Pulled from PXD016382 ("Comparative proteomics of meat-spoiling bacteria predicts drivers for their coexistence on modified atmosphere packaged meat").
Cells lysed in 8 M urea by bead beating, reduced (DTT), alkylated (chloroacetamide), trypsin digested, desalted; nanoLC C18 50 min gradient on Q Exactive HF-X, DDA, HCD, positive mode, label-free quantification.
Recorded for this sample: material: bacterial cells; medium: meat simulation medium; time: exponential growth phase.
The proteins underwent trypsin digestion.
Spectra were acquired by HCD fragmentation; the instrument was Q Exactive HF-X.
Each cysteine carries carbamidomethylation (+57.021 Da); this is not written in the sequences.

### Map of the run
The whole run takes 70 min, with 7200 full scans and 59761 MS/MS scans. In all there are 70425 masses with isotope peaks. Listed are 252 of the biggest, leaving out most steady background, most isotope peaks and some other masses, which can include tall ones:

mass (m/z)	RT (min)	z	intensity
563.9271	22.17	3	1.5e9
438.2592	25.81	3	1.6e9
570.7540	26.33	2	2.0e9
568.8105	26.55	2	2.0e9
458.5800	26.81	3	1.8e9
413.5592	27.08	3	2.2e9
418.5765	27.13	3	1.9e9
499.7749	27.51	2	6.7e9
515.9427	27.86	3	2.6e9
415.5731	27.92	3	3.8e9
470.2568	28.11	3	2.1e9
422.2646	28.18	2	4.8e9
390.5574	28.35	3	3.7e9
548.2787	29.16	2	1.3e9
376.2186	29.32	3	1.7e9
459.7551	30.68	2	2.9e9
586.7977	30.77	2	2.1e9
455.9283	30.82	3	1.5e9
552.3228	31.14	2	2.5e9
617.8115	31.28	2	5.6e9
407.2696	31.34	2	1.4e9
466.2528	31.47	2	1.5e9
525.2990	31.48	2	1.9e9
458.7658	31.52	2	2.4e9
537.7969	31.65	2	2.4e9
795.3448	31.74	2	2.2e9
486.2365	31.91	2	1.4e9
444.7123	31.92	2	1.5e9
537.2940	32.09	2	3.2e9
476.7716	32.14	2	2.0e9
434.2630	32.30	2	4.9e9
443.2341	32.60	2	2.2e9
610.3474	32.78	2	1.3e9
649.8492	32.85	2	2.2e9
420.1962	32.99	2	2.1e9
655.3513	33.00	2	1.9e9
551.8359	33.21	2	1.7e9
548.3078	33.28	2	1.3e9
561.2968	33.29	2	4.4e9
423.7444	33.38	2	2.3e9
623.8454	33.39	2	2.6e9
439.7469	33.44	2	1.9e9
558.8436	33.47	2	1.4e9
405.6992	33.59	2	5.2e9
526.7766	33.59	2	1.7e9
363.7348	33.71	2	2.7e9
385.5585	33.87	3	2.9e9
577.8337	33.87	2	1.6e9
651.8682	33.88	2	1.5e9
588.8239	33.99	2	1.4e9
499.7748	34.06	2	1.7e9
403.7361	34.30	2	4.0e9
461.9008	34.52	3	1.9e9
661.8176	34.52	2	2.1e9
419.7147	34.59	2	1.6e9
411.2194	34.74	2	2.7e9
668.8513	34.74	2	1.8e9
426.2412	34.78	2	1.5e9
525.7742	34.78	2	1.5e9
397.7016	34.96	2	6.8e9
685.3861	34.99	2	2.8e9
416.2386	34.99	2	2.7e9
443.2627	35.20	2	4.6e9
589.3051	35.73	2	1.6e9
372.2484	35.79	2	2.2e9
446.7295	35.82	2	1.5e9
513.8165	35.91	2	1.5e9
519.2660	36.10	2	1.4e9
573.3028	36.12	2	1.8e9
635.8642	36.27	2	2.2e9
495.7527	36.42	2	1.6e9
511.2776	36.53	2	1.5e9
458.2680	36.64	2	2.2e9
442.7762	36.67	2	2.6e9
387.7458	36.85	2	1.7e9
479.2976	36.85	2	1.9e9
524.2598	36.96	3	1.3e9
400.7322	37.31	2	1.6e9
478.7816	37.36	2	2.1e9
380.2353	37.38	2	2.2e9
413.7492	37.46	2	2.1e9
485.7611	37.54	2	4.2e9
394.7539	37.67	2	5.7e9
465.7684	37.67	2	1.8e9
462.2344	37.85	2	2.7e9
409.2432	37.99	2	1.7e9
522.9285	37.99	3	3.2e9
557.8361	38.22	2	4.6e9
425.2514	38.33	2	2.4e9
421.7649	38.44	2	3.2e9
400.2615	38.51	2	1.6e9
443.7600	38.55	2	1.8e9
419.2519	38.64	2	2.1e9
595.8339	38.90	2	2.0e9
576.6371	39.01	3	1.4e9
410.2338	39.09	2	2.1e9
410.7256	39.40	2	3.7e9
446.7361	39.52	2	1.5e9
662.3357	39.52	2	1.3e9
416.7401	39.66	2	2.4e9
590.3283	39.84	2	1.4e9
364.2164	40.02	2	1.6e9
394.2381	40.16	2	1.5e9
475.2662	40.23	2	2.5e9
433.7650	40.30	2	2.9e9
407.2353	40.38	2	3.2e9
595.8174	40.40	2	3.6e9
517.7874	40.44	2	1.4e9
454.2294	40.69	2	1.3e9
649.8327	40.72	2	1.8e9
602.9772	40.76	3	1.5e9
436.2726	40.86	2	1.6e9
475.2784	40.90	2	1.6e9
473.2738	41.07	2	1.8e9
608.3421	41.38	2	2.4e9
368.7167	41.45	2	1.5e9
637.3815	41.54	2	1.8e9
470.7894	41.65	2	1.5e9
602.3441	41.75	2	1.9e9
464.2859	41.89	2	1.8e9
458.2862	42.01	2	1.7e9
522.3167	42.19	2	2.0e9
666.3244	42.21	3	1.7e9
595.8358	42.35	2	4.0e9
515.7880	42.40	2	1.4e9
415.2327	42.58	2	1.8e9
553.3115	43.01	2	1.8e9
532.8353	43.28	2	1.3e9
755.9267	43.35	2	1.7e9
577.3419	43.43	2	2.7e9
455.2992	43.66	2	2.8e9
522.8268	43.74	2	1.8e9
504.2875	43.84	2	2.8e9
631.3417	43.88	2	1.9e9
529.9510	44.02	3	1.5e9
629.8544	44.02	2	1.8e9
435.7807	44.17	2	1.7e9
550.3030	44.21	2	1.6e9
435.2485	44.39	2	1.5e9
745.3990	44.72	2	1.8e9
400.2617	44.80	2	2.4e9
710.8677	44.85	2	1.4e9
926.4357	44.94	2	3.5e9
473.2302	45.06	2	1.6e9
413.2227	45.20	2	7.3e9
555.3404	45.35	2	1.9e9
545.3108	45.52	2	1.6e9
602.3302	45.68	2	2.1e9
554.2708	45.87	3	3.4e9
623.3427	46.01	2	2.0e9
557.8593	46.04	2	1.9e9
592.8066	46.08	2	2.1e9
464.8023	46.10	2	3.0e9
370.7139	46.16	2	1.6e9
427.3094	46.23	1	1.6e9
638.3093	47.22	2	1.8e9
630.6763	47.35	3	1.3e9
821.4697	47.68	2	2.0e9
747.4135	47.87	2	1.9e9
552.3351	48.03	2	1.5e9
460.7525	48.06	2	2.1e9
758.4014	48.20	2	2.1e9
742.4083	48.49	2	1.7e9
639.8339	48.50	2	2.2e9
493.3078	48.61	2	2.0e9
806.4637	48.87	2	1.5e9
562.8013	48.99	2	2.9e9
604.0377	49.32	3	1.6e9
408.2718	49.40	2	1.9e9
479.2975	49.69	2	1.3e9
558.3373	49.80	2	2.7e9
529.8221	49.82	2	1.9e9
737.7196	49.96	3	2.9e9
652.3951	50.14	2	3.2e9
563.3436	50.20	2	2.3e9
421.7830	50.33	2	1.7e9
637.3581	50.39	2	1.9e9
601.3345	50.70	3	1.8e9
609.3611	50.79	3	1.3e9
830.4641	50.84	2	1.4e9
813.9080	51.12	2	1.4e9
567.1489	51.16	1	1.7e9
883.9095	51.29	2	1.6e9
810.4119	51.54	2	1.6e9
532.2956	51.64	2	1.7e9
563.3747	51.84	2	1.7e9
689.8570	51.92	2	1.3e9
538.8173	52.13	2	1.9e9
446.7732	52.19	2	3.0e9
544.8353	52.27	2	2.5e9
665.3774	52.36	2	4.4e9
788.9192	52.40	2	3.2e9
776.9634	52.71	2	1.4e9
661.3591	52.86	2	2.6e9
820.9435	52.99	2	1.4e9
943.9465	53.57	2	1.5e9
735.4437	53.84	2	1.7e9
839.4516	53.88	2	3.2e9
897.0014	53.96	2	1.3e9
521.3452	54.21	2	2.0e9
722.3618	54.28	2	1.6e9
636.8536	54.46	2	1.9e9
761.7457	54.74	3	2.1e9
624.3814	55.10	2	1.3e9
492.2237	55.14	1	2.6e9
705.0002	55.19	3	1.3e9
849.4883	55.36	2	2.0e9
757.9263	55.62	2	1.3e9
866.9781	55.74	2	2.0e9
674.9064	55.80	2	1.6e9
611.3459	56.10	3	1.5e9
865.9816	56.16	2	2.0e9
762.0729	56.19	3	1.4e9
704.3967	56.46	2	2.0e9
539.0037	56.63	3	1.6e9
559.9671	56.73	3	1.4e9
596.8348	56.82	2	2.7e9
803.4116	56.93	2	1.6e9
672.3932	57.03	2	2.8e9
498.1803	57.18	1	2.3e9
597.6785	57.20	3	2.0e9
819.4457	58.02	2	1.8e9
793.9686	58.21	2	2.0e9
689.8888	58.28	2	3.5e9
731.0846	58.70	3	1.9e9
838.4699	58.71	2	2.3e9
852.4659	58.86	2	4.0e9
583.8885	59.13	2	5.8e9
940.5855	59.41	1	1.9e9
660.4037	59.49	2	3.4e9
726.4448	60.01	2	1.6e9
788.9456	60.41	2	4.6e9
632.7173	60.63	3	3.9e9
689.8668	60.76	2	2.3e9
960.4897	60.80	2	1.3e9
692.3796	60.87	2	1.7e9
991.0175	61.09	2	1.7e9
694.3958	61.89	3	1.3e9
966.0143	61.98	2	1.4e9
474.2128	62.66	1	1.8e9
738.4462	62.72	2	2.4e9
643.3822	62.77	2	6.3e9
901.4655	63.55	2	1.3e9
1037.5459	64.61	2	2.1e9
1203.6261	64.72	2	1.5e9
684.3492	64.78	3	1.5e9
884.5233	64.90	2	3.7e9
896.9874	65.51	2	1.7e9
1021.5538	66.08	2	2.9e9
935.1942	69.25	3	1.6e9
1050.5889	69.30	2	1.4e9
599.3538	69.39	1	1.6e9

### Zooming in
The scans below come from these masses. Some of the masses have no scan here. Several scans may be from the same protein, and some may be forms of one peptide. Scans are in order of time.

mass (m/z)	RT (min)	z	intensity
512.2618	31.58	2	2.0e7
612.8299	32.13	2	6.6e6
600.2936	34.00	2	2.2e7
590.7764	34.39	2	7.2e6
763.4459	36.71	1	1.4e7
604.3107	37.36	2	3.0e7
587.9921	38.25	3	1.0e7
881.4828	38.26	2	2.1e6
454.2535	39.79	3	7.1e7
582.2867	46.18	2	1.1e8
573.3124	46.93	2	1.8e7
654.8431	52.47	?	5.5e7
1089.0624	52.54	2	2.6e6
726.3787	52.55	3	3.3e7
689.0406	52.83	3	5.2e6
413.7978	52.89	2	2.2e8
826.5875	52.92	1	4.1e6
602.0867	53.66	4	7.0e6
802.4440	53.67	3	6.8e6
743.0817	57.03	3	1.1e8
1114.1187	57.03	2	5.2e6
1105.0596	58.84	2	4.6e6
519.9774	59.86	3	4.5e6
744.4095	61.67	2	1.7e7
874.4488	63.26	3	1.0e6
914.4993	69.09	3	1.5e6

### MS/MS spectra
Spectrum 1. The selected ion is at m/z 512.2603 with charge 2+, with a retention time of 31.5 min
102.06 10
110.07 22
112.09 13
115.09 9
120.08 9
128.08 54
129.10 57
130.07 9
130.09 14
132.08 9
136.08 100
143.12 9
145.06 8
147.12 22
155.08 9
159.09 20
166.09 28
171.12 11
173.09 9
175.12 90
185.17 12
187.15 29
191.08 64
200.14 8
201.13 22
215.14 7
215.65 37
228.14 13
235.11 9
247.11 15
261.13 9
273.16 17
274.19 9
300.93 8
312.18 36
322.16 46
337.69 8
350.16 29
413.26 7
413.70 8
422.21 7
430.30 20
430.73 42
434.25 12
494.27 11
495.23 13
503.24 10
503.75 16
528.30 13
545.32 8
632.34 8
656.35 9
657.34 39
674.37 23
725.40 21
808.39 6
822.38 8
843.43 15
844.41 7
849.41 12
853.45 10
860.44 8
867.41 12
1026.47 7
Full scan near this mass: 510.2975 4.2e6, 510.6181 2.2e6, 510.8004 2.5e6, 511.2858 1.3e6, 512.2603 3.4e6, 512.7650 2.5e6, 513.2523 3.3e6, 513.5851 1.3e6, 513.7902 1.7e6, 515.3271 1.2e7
Hits:
* YWEDVRR (confidence 0.99)
Fragment matches: 136.08 is imm(Y); 175.12 is y1; 322.16 is a2; 430.73 is y6^2; 657.34 is y5-17; 350.16 is b2; 674.37 is y5; 430.30 is y3; 159.09 is imm(W); 273.16 is y4^2; 503.75 is precursor-17^2; 843.43 is y6-17; 528.30 is y4-17; 112.09 is imm(R-17); 849.41 is b6; 102.06 is imm(E); 656.35 is y5-18; 545.32 is y4; 337.69 is y5^2; 860.44 is y6; 422.21 is y6-17^2; 413.26 is y3-17

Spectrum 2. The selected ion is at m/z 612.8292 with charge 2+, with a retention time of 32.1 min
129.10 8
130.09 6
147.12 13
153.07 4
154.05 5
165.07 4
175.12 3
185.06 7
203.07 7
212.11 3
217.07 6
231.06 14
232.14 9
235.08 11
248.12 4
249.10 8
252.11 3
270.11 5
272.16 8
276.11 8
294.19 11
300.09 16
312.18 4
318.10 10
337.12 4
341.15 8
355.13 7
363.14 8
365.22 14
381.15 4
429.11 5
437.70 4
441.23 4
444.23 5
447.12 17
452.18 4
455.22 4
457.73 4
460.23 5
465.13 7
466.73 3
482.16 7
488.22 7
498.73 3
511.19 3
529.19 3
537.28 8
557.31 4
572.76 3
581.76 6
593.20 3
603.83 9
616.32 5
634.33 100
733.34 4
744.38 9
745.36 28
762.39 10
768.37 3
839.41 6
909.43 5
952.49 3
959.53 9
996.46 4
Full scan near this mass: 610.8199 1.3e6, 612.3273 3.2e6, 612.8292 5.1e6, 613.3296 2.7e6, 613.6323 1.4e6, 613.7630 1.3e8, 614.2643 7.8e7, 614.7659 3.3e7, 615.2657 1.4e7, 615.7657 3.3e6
Hits:
* QHSTTILPDGR (confidence 0.90)
Fragment matches: 232.14 is y2; 603.83 is precursor-18^2; 959.53 is y9; 249.10 is b2-17; 444.23 is y4; 248.12 is b2-18; 557.31 is y5; 175.12 is y1
Likely interfering peptide: DDSM[Oxidation]QPGDAFK (2+), giving 147.12 is y1; 231.06 is b2; 294.19 is y2; 318.10 is b3; 365.22 is y3; 465.13 is b4; 537.28 is y5; 593.20 is b5; 634.33 is y6; 762.39 is y7; 909.43 is y8; 996.46 is y9

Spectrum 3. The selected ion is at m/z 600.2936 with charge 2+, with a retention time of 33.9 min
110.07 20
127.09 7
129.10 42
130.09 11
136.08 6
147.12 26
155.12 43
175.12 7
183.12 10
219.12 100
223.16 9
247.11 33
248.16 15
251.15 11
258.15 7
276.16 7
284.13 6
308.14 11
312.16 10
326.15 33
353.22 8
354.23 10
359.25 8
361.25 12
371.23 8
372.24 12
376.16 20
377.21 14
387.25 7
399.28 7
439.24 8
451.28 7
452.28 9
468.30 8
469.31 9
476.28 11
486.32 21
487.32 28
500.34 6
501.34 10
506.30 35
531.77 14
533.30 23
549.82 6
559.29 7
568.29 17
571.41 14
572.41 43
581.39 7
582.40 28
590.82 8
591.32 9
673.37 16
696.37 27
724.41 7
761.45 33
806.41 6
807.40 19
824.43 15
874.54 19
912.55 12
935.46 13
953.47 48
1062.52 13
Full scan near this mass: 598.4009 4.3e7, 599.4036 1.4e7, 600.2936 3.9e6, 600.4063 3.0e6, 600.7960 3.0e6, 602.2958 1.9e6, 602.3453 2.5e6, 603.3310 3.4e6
Hits:
* M[Oxidation]VEQYGDLTK (confidence 0.99)
Fragment matches: 219.12 is a2; 953.47 is y8; 129.10 is y1-18; 247.11 is b2; 696.37 is y6; 147.12 is y1; 533.30 is y5; 376.16 is b3; 807.40 is y7-17; 568.29 is precursor-64^2; 248.16 is y2; 824.43 is y7; 935.46 is y8-18; 361.25 is y3; 130.09 is y1-17; 476.28 is y4; 183.12 is b2-64; 312.16 is b3-64; 258.15 is y5-18^2; 136.08 is imm(Y); 806.41 is y7-18
Likely interfering peptide: TSHISVVVTEK (2+), giving 276.16 is y2; 326.15 is b3; 377.21 is y3; 439.24 is b4; 724.41 is b7; 761.45 is y7; 874.54 is y8

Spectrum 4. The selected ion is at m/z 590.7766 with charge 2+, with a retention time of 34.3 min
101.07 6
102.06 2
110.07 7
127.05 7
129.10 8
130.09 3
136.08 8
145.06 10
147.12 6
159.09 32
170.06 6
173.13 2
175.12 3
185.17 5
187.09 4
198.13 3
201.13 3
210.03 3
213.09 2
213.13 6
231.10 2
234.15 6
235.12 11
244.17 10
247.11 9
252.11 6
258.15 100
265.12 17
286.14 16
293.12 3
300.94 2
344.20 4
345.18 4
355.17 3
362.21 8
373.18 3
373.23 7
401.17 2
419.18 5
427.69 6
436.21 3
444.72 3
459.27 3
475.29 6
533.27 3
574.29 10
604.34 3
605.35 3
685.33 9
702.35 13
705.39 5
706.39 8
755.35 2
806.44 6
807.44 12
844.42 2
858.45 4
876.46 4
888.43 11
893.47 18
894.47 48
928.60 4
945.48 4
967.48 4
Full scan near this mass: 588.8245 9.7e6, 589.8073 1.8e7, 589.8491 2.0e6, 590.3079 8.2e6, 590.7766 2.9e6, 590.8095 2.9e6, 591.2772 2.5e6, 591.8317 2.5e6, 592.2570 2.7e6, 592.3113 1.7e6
Hits:
* EYWQDNTPK (confidence 0.99)
Fragment matches: 159.09 is imm(W); 265.12 is a2; 702.35 is y6; 888.43 is y7; 244.17 is y2; 574.29 is y5; 685.33 is y6-17; 136.08 is imm(Y); 129.10 is y1-18; 147.12 is y1; 101.07 is imm(Q); 459.27 is y4; 436.21 is y7-17^2; 130.09 is y1-17; 293.12 is b2; 444.72 is y7^2; 102.06 is a1

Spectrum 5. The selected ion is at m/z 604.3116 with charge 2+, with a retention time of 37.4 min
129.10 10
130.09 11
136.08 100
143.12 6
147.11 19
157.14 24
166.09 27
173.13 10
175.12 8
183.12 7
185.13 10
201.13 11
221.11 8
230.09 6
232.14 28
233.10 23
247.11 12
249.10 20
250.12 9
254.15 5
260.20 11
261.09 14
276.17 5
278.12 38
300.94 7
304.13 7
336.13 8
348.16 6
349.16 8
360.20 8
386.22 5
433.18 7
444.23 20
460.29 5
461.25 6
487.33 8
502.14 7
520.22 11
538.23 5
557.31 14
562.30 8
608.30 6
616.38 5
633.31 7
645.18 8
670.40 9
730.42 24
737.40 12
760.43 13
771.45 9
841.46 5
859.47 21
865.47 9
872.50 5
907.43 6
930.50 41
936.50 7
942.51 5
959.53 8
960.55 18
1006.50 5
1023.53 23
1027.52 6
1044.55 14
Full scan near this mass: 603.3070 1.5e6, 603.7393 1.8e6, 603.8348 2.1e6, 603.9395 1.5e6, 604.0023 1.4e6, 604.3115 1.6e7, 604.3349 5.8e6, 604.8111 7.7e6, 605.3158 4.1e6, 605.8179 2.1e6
Against scan 2, the neutral mass is about 17.04 Da lighter. Recurring here: that scan's y1, y2, y4, y5 and y9.
Hits:
* [Gln->pyro-Glu]-QHSTTILPDGR (confidence 0.90)
Fragment matches: 232.14 is y2; 444.23 is y4; 249.10 is b2; 557.31 is y5; 520.22 is b5-18; 670.40 is y6; 771.45 is y7; 959.53 is y9; 221.11 is a2; 336.13 is b3; 175.12 is y1; 633.31 is b6-18; 872.50 is y8; 538.23 is b5; 942.51 is y9-17
Likely interfering peptide: AISAQNYAITR (2+), giving 185.13 is b2; 276.17 is y2; 460.29 is y4; 737.40 is y6; 865.47 is y7; 936.50 is y8; 1023.53 is y9

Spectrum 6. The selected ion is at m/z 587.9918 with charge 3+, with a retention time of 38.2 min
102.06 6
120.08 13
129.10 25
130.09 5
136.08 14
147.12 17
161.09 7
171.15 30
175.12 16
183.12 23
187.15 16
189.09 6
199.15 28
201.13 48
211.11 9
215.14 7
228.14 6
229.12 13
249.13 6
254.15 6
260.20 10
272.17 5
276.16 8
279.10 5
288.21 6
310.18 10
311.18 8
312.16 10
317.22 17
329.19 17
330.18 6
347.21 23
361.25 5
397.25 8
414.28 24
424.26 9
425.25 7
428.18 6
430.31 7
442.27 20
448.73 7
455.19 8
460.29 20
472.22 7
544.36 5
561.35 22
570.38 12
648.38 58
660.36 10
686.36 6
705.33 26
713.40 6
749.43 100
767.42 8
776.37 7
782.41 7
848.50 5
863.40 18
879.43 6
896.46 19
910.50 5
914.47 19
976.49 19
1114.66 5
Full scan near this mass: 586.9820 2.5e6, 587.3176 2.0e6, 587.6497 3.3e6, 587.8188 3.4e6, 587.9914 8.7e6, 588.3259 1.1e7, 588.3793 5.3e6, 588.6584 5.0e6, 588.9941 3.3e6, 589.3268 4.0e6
Hits:
* EVTIKDNNVTSTIATR (confidence 0.99)
Fragment matches: 749.43 is y7; 648.38 is y6; 201.13 is a2; 347.21 is y3; 561.35 is y5; 460.29 is y4; 914.47 is b8; 896.46 is b8-18; 187.15 is int(TI-28); 175.12 is y1; 229.12 is b2; 312.16 is b3-18; 660.36 is y12^2; 211.11 is b2-18; 767.42 is y14^2; 448.73 is b8-18^2; 161.09 is int(TS-28); 782.41 is b7-18; 472.22 is int(KDNN); 215.14 is int(TI); 425.25 is b4-18; 189.09 is int(TS); 102.06 is a1; 848.50 is y8; 272.17 is y5-18^2
Likely interfering peptide: VVISAPASGDMK (2+), giving 147.12 is y1; 199.15 is b2; 705.33 is y7; 776.37 is y8; 863.40 is y9; 976.49 is y10

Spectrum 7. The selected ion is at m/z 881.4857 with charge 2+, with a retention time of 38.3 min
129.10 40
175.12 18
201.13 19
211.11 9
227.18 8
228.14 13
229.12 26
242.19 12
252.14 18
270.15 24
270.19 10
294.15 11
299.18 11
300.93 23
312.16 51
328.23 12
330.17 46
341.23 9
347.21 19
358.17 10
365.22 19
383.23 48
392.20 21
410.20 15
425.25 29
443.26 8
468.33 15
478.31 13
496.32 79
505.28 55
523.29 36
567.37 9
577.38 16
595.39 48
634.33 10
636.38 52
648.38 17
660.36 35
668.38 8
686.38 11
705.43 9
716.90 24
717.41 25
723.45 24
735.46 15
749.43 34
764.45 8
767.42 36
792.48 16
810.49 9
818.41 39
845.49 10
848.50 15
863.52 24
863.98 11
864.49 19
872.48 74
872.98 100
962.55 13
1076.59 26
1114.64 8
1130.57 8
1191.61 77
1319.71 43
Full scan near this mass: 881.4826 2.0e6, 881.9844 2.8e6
Same neutral mass as scan 6, in a different charge state and at about the same time. Recurring here: scan 6's b2, y1, y3, y6, y7, y8, y12^2 and y14^2.
Hits:
* EVTIKDNNVTSTIATR (confidence 0.99)
Fragment matches: 872.98 is precursor-17^2; 1191.61 is y11; 872.48 is precursor-18^2; 312.16 is b3-18; 330.17 is b3; 1319.71 is y12; 767.42 is y14^2; 660.36 is y12^2; 749.43 is y7; 425.25 is b4-18; 1076.59 is y10; 229.12 is b2; 717.41 is y13^2 isotope; 716.90 is y13^2; 201.13 is a2; 347.21 is y3; 175.12 is y1; 648.38 is y6; 848.50 is y8; 962.55 is y9; 686.38 is b6; 211.11 is b2-18; 443.26 is b4; 668.38 is b6-18

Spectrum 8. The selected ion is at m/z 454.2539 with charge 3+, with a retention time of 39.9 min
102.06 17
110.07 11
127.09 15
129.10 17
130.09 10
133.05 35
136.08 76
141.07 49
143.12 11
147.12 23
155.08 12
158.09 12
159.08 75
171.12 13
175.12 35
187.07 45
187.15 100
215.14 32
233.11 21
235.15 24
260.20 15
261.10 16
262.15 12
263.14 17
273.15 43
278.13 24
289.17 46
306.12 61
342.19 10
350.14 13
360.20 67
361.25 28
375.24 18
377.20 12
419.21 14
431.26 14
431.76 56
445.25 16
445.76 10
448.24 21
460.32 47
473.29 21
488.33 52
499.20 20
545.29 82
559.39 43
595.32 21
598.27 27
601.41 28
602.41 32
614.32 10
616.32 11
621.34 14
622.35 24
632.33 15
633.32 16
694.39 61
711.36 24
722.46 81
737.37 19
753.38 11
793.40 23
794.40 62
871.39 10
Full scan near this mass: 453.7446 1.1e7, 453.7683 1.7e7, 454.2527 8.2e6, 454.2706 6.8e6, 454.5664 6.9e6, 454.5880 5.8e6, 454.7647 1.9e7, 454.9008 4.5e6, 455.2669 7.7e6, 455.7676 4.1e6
Hits:
* SKDITSIAPAMAR (confidence 0.90)
Fragment matches: 545.29 is b5; 273.15 is b5^2; 175.12 is y1; 448.24 is y4; 632.33 is b6; 377.20 is y3; 158.09 is y1-17; 616.32 is y6; 614.32 is b6-18

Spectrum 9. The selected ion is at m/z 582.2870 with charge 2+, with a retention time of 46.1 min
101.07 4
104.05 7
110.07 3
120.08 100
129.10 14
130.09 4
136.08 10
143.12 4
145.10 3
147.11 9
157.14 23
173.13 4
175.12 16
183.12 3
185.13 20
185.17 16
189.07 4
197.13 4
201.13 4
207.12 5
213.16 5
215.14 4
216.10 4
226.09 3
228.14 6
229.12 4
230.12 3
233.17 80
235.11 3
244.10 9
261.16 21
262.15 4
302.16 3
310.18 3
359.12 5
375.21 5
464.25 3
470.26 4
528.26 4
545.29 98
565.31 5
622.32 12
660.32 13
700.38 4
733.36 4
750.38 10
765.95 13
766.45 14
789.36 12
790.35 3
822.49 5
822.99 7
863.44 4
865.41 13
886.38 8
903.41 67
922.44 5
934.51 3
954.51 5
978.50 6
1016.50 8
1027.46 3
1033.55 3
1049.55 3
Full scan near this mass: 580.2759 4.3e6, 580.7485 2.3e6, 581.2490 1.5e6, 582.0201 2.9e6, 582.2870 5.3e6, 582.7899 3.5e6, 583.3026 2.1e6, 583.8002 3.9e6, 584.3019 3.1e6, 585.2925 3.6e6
Hits:
* FLNEDPWSR (confidence 0.99)
Fragment matches: 120.08 is imm(F); 545.29 is y4; 233.17 is a2; 903.41 is y7; 261.16 is b2; 175.12 is y1; 660.32 is y5; 789.36 is y6; 244.10 is int(NE); 1016.50 is y8; 886.38 is y7-17; 228.14 is int(LN); 375.21 is b3; 359.12 is int(NED); 528.26 is y4-17; 262.15 is y2; 216.10 is int(NE-28); 226.09 is int(NE-18)

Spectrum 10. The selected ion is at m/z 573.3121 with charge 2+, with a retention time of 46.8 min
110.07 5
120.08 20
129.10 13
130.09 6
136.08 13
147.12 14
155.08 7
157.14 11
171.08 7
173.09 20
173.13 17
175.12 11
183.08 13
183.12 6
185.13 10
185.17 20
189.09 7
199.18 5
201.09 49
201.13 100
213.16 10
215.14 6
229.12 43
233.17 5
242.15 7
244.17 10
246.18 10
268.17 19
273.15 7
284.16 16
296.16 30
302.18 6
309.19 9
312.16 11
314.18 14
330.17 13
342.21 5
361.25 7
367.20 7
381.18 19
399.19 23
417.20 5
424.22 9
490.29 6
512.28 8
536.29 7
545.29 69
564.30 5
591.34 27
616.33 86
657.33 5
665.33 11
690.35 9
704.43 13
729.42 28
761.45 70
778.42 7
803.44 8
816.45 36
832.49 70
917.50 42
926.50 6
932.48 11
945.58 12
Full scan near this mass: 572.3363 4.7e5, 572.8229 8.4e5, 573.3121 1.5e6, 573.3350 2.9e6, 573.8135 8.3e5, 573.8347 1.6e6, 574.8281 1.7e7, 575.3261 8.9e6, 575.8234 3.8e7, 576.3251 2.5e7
Relative to scan 8, this peptide measures about 215.13 Da lighter. Recurring here: that scan's y1 and y6. Shifted by that mass: that scan's b5 to 330.17 (b3 here), b6 to 417.20 (b4 here).
Hits:
* DITSIAPAMAR (confidence 0.99)
Fragment matches: 201.13 is a2; 616.33 is y6; 545.29 is y5; 229.12 is b2; 917.50 is y9; 816.45 is y8; 729.42 is y7; 399.19 is b4-18; 330.17 is b3; 157.14 is int(IA-28); 175.12 is y1; 312.16 is b3-18; 185.13 is int(IA); 512.28 is b5-18; 171.08 is int(TS-18); 189.09 is int(TS); 273.15 is y5^2; 302.18 is a3; 215.14 is int(IT); 417.20 is b4; 564.30 is precursor-18^2
Likely interfering peptide: EAIAGLTETLK (2+), giving 147.12 is y1; 201.09 is b2; 314.18 is b3; 361.25 is y3; 490.29 is y4; 591.34 is y5; 704.43 is y6; 761.45 is y7; 832.49 is y8; 945.58 is y9

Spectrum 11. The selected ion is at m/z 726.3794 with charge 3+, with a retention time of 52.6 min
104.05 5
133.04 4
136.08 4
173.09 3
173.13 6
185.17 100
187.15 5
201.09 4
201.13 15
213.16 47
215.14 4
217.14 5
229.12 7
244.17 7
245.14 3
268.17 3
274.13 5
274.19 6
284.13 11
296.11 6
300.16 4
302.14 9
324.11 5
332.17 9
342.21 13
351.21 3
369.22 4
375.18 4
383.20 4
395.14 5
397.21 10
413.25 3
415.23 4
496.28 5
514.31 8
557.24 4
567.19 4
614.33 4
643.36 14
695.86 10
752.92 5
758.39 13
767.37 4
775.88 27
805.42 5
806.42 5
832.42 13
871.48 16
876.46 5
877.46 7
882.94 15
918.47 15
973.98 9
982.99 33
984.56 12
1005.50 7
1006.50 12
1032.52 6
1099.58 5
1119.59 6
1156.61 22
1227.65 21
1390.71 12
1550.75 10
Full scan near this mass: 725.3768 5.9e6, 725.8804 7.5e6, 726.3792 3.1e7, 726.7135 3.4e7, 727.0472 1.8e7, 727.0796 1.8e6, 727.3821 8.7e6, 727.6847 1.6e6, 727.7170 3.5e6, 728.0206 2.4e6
Hits:
* IVEATICYAGDILDENRPK (confidence 0.99)
Fragment matches: 185.17 is a2; 213.16 is b2; 982.99 is y17^2; 775.88 is y13^2; 1156.61 is y10; 1227.65 is y11; 871.48 is y7; 882.94 is y15^2; 918.47 is y16^2; 643.36 is y5; 758.39 is y6; 832.42 is y14^2; 342.21 is b3; 984.56 is y8; 1390.71 is y12; 284.13 is int(EAT-18); 1550.75 is y13; 695.86 is y12^2; 302.14 is int(EAT); 973.98 is y17-18^2; 514.31 is y4; 229.12 is int(VE); 244.17 is y2; 1032.52 is y18^2; 296.11 is int(CY-28); 187.15 is int(TI-28); 395.14 is int(CYA); 496.28 is b5-18; 1099.58 is y9; 324.11 is int(CY); 274.13 is int(IC); 136.08 is imm(Y); 133.04 is imm(C(cam)); 201.09 is int(EA); 375.18 is int(TIC); 614.33 is y11^2; 767.37 is y13-17^2; 300.16 is int(VEA); 415.23 is int(EATI); 215.14 is int(TI); 173.09 is int(AT); 413.25 is b4
Likely interfering peptide: SLMIEASSIEDVR (2+), giving 201.13 is b2; 274.19 is y2; 332.17 is b3; 805.42 is y7; 876.46 is y8; 1005.50 is y9

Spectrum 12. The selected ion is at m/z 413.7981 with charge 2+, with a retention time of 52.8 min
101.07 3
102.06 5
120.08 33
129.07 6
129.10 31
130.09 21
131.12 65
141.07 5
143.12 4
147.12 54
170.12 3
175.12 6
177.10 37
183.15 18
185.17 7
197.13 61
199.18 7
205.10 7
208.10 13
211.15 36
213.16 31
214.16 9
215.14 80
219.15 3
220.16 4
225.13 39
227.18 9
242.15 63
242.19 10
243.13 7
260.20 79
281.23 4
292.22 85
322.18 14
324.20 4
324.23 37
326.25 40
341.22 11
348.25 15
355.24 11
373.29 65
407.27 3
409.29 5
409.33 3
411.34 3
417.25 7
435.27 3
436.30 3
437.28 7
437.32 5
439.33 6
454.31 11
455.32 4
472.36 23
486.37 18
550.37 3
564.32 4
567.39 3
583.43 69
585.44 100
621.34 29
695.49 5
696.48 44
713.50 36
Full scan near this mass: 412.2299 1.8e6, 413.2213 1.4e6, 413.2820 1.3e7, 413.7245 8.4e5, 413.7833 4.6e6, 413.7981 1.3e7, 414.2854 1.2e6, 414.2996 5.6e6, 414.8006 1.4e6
Hits:
* LQLVILK (confidence 0.99)
Fragment matches: 585.44 is y5; 260.20 is y2; 373.29 is y3; 242.15 is b2; 147.12 is y1; 696.48 is y6-17; 326.25 is int(LVI); 225.13 is b2-17; 713.50 is y6; 129.10 is y1-18; 213.16 is int(LV); 472.36 is y4; 130.09 is y1-17; 355.24 is b3; 454.31 is b4; 341.22 is int(QLV); 242.19 is y2-18; 214.16 is a2; 227.18 is int(IL); 199.18 is int(IL-28); 185.17 is int(LV-28); 437.28 is b4-17; 439.33 is int(LVIL); 567.39 is b5; 550.37 is b5-17; 436.30 is b4-18; 101.07 is imm(Q)

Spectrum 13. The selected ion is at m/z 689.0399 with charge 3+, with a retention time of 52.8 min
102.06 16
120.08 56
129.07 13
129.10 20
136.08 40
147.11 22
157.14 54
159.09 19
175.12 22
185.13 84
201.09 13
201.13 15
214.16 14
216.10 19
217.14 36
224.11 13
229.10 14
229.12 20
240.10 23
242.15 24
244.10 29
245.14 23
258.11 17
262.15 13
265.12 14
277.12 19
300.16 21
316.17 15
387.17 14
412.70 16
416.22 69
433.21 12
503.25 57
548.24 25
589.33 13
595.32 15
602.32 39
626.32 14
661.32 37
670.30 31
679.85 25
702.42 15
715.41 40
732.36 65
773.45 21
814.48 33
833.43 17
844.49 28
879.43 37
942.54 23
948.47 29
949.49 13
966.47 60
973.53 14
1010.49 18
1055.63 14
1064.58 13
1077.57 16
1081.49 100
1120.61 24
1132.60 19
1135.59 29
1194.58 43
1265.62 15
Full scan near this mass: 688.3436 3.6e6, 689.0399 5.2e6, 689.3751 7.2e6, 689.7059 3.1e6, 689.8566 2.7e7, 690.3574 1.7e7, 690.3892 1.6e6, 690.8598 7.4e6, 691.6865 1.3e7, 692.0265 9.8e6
Hits:
* GHVGATM[Oxidation]PGSVLQVLVSPGDK (confidence 0.99)
Fragment matches: 416.22 is y4; 503.25 is y5; 715.41 is y7; 602.32 is y6; 814.48 is y8; 670.30 is b7; 942.54 is y9; 147.11 is y1; 129.10 is y1-18; 1010.49 is b11; 412.70 is b9^2; 1055.63 is y10; 626.32 is b13^2; 262.15 is y2
Likely interfering peptide: EQFEAALAEIEK (2+), giving 258.11 is b2; 589.33 is y5; 702.42 is y6; 773.45 is y7; 844.49 is y8; 973.53 is y9; 1120.61 is y10

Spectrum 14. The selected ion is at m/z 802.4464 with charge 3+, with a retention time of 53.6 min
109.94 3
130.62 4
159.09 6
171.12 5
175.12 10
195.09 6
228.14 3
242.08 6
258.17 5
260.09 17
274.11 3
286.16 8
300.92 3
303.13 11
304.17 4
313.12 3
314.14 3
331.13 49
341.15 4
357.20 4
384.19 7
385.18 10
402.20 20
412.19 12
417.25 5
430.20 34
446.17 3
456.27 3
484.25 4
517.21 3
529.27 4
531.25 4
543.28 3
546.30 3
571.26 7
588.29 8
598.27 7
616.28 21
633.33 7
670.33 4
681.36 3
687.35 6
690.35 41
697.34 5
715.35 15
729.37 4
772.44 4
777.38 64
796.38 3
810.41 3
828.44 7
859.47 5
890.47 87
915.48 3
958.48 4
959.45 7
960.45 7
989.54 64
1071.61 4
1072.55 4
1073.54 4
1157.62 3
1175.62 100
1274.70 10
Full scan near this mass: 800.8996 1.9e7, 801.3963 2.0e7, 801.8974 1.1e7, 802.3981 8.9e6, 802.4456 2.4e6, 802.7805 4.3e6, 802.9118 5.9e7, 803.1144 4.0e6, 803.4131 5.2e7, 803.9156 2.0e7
Hits:
* GHVGATMPGSVLQVLVSPGDKVEK (confidence 0.50)
* something else (confidence 0.50)
Fragment matches: 195.09 is b2; 859.47 is y8; 1071.61 is y10

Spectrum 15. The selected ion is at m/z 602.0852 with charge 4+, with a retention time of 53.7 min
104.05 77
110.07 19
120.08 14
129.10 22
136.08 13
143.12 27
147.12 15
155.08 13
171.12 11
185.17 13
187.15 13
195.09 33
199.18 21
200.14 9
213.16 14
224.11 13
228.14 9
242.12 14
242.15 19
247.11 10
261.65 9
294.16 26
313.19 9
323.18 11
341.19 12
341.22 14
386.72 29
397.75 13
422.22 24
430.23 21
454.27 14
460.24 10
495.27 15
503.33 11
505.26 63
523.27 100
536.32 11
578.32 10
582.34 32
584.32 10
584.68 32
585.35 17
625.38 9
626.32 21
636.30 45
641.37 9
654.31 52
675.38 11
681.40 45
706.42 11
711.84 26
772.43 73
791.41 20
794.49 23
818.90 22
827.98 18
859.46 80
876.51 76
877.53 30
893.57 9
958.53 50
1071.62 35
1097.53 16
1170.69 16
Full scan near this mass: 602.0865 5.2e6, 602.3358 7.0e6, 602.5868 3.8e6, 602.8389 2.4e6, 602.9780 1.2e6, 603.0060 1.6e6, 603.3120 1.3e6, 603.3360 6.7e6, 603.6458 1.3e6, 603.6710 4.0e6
Hits:
* GHVGATMPGSVLQVLVSPGDKVEK (confidence 0.99)
Fragment matches: 523.27 is b6; 859.46 is y8; 104.05 is imm(M); 876.51 is y17^2; 772.43 is y7; 505.26 is b6-18; 654.31 is b7; 958.53 is y9; 636.30 is b7-18; 1071.62 is y10; 195.09 is b2; 584.68 is y17^3; 386.72 is y7^2; 294.16 is b3; 422.22 is b5; 129.10 is y1-18; 430.23 is y8^2; 626.32 is a7; 110.07 is imm(H); 242.15 is int(LQ); 827.98 is y16^2; 1170.69 is y11; 495.27 is a6; 147.12 is y1; 341.22 is int(VLQ); 242.12 is int(PGS); 454.27 is int(PGSVL); 213.16 is int(VL); 185.17 is int(VL-28); 155.08 is int(PG); 224.11 is int(PGS-18); 341.19 is int(PGSV); 503.33 is y4; 536.32 is y10^2; 675.38 is y6; 706.42 is y13^2; 200.14 is int(QV-28); 228.14 is int(QV); 641.37 is y12-17^2

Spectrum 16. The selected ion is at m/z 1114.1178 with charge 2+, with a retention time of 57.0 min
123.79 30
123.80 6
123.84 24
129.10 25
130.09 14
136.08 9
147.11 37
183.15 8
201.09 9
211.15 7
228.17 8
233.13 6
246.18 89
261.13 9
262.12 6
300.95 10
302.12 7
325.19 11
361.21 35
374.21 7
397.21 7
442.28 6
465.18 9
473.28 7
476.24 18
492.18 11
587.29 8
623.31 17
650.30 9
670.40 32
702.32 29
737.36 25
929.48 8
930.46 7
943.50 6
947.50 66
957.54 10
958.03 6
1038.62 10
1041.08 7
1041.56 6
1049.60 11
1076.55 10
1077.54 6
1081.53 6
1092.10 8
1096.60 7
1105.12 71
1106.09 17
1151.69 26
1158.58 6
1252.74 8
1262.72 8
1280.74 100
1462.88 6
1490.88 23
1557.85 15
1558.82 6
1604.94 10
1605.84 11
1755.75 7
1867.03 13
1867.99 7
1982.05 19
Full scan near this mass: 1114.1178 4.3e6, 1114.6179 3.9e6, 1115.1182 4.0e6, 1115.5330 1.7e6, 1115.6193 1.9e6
Hits:
* EAITVRPGTLLEPINFDDVK (confidence 0.99)
Fragment matches: 1280.74 is b12; 246.18 is y2; 1105.12 is precursor-18^2; 947.50 is y8; 147.11 is y1; 361.21 is y3; 670.40 is b6; 702.32 is int(PINFDD); 1151.69 is b11; 737.36 is y6; 129.10 is y1-18; 1490.88 is b14; 1982.05 is b18; 476.24 is y4; 623.31 is y5; 1557.85 is y14; 130.09 is y1-17; 1867.03 is b17; 325.19 is int(PIN); 492.18 is int(NFDD); 1049.60 is y19^2; 1076.55 is y9; 957.54 is y17^2; 1038.62 is b10; 1604.94 is b15; 201.09 is b2; 183.15 is int(PI-28); 929.48 is y8-18; 228.17 is y2-18; 1252.74 is a12; 1262.72 is b12-18; 211.15 is int(PI); 397.21 is b4-18; 1041.08 is y19-17^2; 1462.88 is a14; 262.12 is int(NF)

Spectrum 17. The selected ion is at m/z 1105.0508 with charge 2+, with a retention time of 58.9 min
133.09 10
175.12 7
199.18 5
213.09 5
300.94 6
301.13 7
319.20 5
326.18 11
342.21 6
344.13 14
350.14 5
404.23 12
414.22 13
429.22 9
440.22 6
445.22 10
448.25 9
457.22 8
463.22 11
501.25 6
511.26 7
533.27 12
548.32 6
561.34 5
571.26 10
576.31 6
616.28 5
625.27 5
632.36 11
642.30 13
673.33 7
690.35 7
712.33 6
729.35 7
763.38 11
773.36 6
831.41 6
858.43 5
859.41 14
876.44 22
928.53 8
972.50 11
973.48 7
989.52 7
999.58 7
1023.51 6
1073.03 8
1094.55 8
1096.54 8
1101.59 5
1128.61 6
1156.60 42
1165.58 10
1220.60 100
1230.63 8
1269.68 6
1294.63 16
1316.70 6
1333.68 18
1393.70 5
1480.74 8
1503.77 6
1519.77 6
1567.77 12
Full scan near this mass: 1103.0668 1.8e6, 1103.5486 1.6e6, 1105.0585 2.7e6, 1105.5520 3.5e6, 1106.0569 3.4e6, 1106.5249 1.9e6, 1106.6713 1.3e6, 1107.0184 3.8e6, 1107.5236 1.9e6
Hits:
* IFDSLNWIPNM[Oxidation]ETAIEATK (confidence 0.90)
Fragment matches: 1220.60 is y11; 1156.60 is y11-64; 876.44 is b7; 1333.68 is y12; 859.41 is b7-17; 414.22 is int(LNW); 972.50 is b8-17; 463.22 is b4; 445.22 is b4-18; 448.25 is y4; 1096.54 is precursor-17^2; 673.33 is b6-17; 989.52 is b8; 690.35 is b6; 1269.68 is y12-64; 576.31 is b5; 501.25 is int(SLNW); 1519.77 is y13; 548.32 is a5; 319.20 is y3; 350.14 is int(FDS); 858.43 is b7-18; 561.34 is y5

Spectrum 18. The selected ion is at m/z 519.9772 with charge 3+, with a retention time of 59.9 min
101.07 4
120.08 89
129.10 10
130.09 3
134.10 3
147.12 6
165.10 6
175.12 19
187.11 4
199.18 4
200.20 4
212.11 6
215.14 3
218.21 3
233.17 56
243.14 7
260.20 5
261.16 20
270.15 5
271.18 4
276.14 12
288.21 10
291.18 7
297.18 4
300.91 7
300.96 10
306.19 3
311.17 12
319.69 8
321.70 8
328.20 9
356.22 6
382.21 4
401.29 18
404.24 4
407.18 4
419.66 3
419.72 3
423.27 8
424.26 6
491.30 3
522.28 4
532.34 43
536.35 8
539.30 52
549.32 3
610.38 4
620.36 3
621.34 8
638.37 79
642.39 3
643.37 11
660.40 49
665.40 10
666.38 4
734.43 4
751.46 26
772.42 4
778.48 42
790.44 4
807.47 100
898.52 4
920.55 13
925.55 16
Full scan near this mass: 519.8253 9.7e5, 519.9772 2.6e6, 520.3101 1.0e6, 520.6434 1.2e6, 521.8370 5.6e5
Hits:
* KQAPNVLFQMLLR (confidence 0.99)
Fragment matches: 807.47 is y6; 120.08 is imm(F); 638.37 is b6; 233.17 is int(LF-28); 539.30 is b5; 660.40 is y5; 532.34 is y4; 751.46 is b7; 261.16 is int(LF); 175.12 is y1; 401.29 is y3; 920.55 is y7; 311.17 is b3-17; 276.14 is int(FQ); 643.37 is y5-17; 288.21 is y2; 328.20 is b3; 319.69 is b6^2; 621.34 is b6-17; 212.11 is int(PN); 424.26 is int(PNVL); 270.15 is b5^2; 101.07 is imm(Q); 610.38 is a6; 407.18 is int(FQM); 790.44 is y6-17; 734.43 is b7-17; 271.18 is y2-17; 522.28 is b5-17; 404.24 is y6^2; 620.36 is b6-18

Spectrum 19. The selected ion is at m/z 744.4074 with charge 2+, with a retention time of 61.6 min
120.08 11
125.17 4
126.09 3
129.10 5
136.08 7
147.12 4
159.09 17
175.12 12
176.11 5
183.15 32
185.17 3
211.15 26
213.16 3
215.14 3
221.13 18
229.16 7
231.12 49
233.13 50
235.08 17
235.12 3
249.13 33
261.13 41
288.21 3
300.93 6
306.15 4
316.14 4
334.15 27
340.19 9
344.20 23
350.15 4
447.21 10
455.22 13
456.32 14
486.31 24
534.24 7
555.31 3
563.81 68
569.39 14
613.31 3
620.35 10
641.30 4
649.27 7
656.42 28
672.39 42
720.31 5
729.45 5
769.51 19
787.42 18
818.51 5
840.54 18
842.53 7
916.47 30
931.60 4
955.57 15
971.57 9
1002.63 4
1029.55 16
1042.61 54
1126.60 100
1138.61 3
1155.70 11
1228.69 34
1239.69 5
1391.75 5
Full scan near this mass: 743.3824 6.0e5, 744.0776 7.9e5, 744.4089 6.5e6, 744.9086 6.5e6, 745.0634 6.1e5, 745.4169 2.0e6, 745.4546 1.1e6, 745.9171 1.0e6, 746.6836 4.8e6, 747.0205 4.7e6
Hits:
* FTIPLEDWPTIR (confidence 0.99)
Fragment matches: 1126.60 is y9; 563.81 is y9^2; 231.12 is b2-18; 672.39 is y5; 249.13 is b2; 183.15 is int(IP-28); 916.47 is y7; 211.15 is int(IP); 486.31 is y4; 344.20 is b3-18; 221.13 is a2; 787.42 is y6; 159.09 is imm(W); 1029.55 is y8; 455.22 is int(PLED); 175.12 is y1; 120.08 is imm(F); 620.35 is y10^2; 340.19 is int(PLE); 1239.69 is y10; 641.30 is int(PLEDW); 215.14 is int(TI); 288.21 is y2

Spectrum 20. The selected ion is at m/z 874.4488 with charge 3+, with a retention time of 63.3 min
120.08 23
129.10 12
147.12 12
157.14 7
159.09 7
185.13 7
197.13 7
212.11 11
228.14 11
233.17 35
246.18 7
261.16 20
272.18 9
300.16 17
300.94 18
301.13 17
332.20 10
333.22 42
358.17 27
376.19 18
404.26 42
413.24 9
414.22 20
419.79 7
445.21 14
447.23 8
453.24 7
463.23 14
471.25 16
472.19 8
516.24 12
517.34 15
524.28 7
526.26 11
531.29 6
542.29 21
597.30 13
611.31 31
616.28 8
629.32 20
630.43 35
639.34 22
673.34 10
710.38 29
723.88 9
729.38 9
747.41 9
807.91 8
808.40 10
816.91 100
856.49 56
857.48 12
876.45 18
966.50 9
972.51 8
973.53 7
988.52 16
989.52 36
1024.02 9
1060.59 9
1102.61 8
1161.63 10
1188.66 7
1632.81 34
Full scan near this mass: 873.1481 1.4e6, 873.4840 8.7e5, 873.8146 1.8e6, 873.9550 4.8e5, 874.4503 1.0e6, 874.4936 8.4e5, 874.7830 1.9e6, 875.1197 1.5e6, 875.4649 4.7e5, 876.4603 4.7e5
Compared with scan 17, this peptide measures about 412.24 Da heavier. Recurring here: that scan's b4 and b8. Shifted by that mass: scan 17's y11 to 1632.81 (y15 here).
Hits:
* IFDSLNWIPNMETAIEATKDANK (confidence 0.90)
Fragment matches: 816.91 is y15^2; 989.52 is b8; 233.17 is a2; 1632.81 is y15; 120.08 is imm(F); 261.16 is b2; 414.22 is int(LNW); 376.19 is b3; 876.45 is y8; 463.23 is b4; 445.21 is b4-18; 147.12 is y1; 129.10 is y1-18; 332.20 is y3; 1161.63 is y11; 673.34 is b6-17; 808.40 is y15-17^2; 1060.59 is y10; 966.50 is y17^2; 747.41 is y7; 972.51 is y9-17; 807.91 is y15-18^2; 447.23 is y4; 472.19 is int(PNME); 159.09 is imm(W)

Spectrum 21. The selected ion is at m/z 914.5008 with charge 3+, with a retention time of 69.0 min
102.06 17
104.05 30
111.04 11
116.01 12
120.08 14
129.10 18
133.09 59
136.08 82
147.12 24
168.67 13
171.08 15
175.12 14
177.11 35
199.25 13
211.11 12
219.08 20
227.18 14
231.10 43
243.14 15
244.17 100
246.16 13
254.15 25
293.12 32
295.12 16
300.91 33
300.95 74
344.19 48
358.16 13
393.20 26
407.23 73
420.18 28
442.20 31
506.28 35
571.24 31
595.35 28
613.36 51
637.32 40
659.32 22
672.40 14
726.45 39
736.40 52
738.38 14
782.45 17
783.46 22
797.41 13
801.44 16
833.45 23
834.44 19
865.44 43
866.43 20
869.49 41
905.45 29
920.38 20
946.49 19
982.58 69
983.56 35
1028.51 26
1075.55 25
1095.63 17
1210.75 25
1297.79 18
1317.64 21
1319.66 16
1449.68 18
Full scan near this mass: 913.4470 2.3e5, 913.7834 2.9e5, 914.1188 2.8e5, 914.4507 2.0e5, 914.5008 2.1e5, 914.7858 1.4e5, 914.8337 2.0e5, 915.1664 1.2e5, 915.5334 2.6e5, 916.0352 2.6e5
Hits:
* TELVGLIGYEPSEQEIISYVLYPK with an M+1 precursor (confidence 0.99)
Fragment matches: 244.17 is y2; 136.08 is imm(Y); 407.23 is y3; 982.58 is y8; 613.36 is b6; 344.19 is b3; 231.10 is b2; 869.49 is y7; 726.45 is b7; 442.20 is int(PSEQ); 571.24 is int(PSEQE); 595.35 is b6-18; 147.12 is y1; 833.45 is y14^2; 783.46 is y6 isotope; 129.10 is y1-18; 782.45 is y6; 102.06 is imm(E)

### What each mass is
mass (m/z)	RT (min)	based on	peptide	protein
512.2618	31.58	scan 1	YWEDVRR	Pyruvate carboxylase (A0A1D2LTM3)
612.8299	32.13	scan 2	QHSTTILPDGR	DNA mismatch repair protein MutH (A0A291KD57)
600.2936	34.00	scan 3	M[Oxidation]VEQYGDLTK	Pyruvate carboxylase (A0A1D2LTM3)
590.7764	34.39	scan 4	EYWQDNTPK	DNA mismatch repair protein MutH (A0A291KD57)
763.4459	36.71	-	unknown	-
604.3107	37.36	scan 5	[Gln->pyro-Glu]-QHSTTILPDGR	DNA mismatch repair protein MutH (A0A291KD57)
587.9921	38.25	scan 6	EVTIKDNNVTSTIATR	Pyruvate carboxylase (A0A1D2LTM3)
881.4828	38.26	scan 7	EVTIKDNNVTSTIATR	Pyruvate carboxylase (A0A1D2LTM3)
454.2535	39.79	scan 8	SKDITSIAPAMAR	Pyruvate carboxylase (A0A1D2LTM3)
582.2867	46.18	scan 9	FLNEDPWSR	Pyruvate carboxylase (A0A1D2LTM3)
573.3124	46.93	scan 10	DITSIAPAMAR	Pyruvate carboxylase (A0A1D2LTM3)
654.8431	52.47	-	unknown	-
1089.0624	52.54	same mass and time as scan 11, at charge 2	IVEATICYAGDILDENRPK	Pyruvate carboxylase (A0A1D2LTM3)
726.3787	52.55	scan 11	IVEATICYAGDILDENRPK	Pyruvate carboxylase (A0A1D2LTM3)
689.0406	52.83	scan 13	GHVGATM[Oxidation]PGSVLQVLVSPGDK	Pyruvate carboxylase (A0A1D2LTM3)
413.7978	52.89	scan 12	LQLVILK	Pyruvate carboxylase (A0A1D2LTM3)
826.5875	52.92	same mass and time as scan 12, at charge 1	LQLVILK	Pyruvate carboxylase (A0A1D2LTM3)
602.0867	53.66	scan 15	GHVGATMPGSVLQVLVSPGDKVEK	Pyruvate carboxylase (A0A1D2LTM3)
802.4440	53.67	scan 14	GHVGATMPGSVLQVLVSPGDKVEK (uncertain)	Pyruvate carboxylase (A0A1D2LTM3), if the peptide is right
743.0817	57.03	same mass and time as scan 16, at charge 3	EAITVRPGTLLEPINFDDVK	Pyruvate carboxylase (A0A1D2LTM3)
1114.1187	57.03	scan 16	EAITVRPGTLLEPINFDDVK	Pyruvate carboxylase (A0A1D2LTM3)
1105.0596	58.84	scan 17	IFDSLNWIPNM[Oxidation]ETAIEATK	Pyruvate carboxylase (A0A1D2LTM3)
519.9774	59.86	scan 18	KQAPNVLFQMLLR	Pyruvate carboxylase (A0A1D2LTM3)
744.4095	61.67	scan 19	FTIPLEDWPTIR	DNA mismatch repair protein MutH (A0A291KD57)
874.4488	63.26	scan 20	IFDSLNWIPNMETAIEATKDANK	Pyruvate carboxylase (A0A1D2LTM3)
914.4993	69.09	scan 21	TELVGLIGYEPSEQEIISYVLYPK with an M+1 precursor	Pyruvate carboxylase (A0A1D2LTM3)

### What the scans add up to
- Scans 1, 3, 6, 7, 8, 9, 10, 11, 12, 13, 15, 16, 17, 18, 20 and 21: 15 peptides of Pyruvate carboxylase (CNY62_02285, A0A1D2LTM3). These scans cover residues 553-565, 587-595, 601-613, 645-686, 805-811, 929-935, 938-981, 989-998, 1052-1067 and 1076-1099 of its 1144 residues. Scan 14 may belong here too.
- Scans 2, 4, 5 and 19: 3 peptides of DNA mismatch repair protein MutH (CNY62_00600, A0A291KD57). These scans cover residues 167-178, 430-438 and 454-464 of its 483 residues.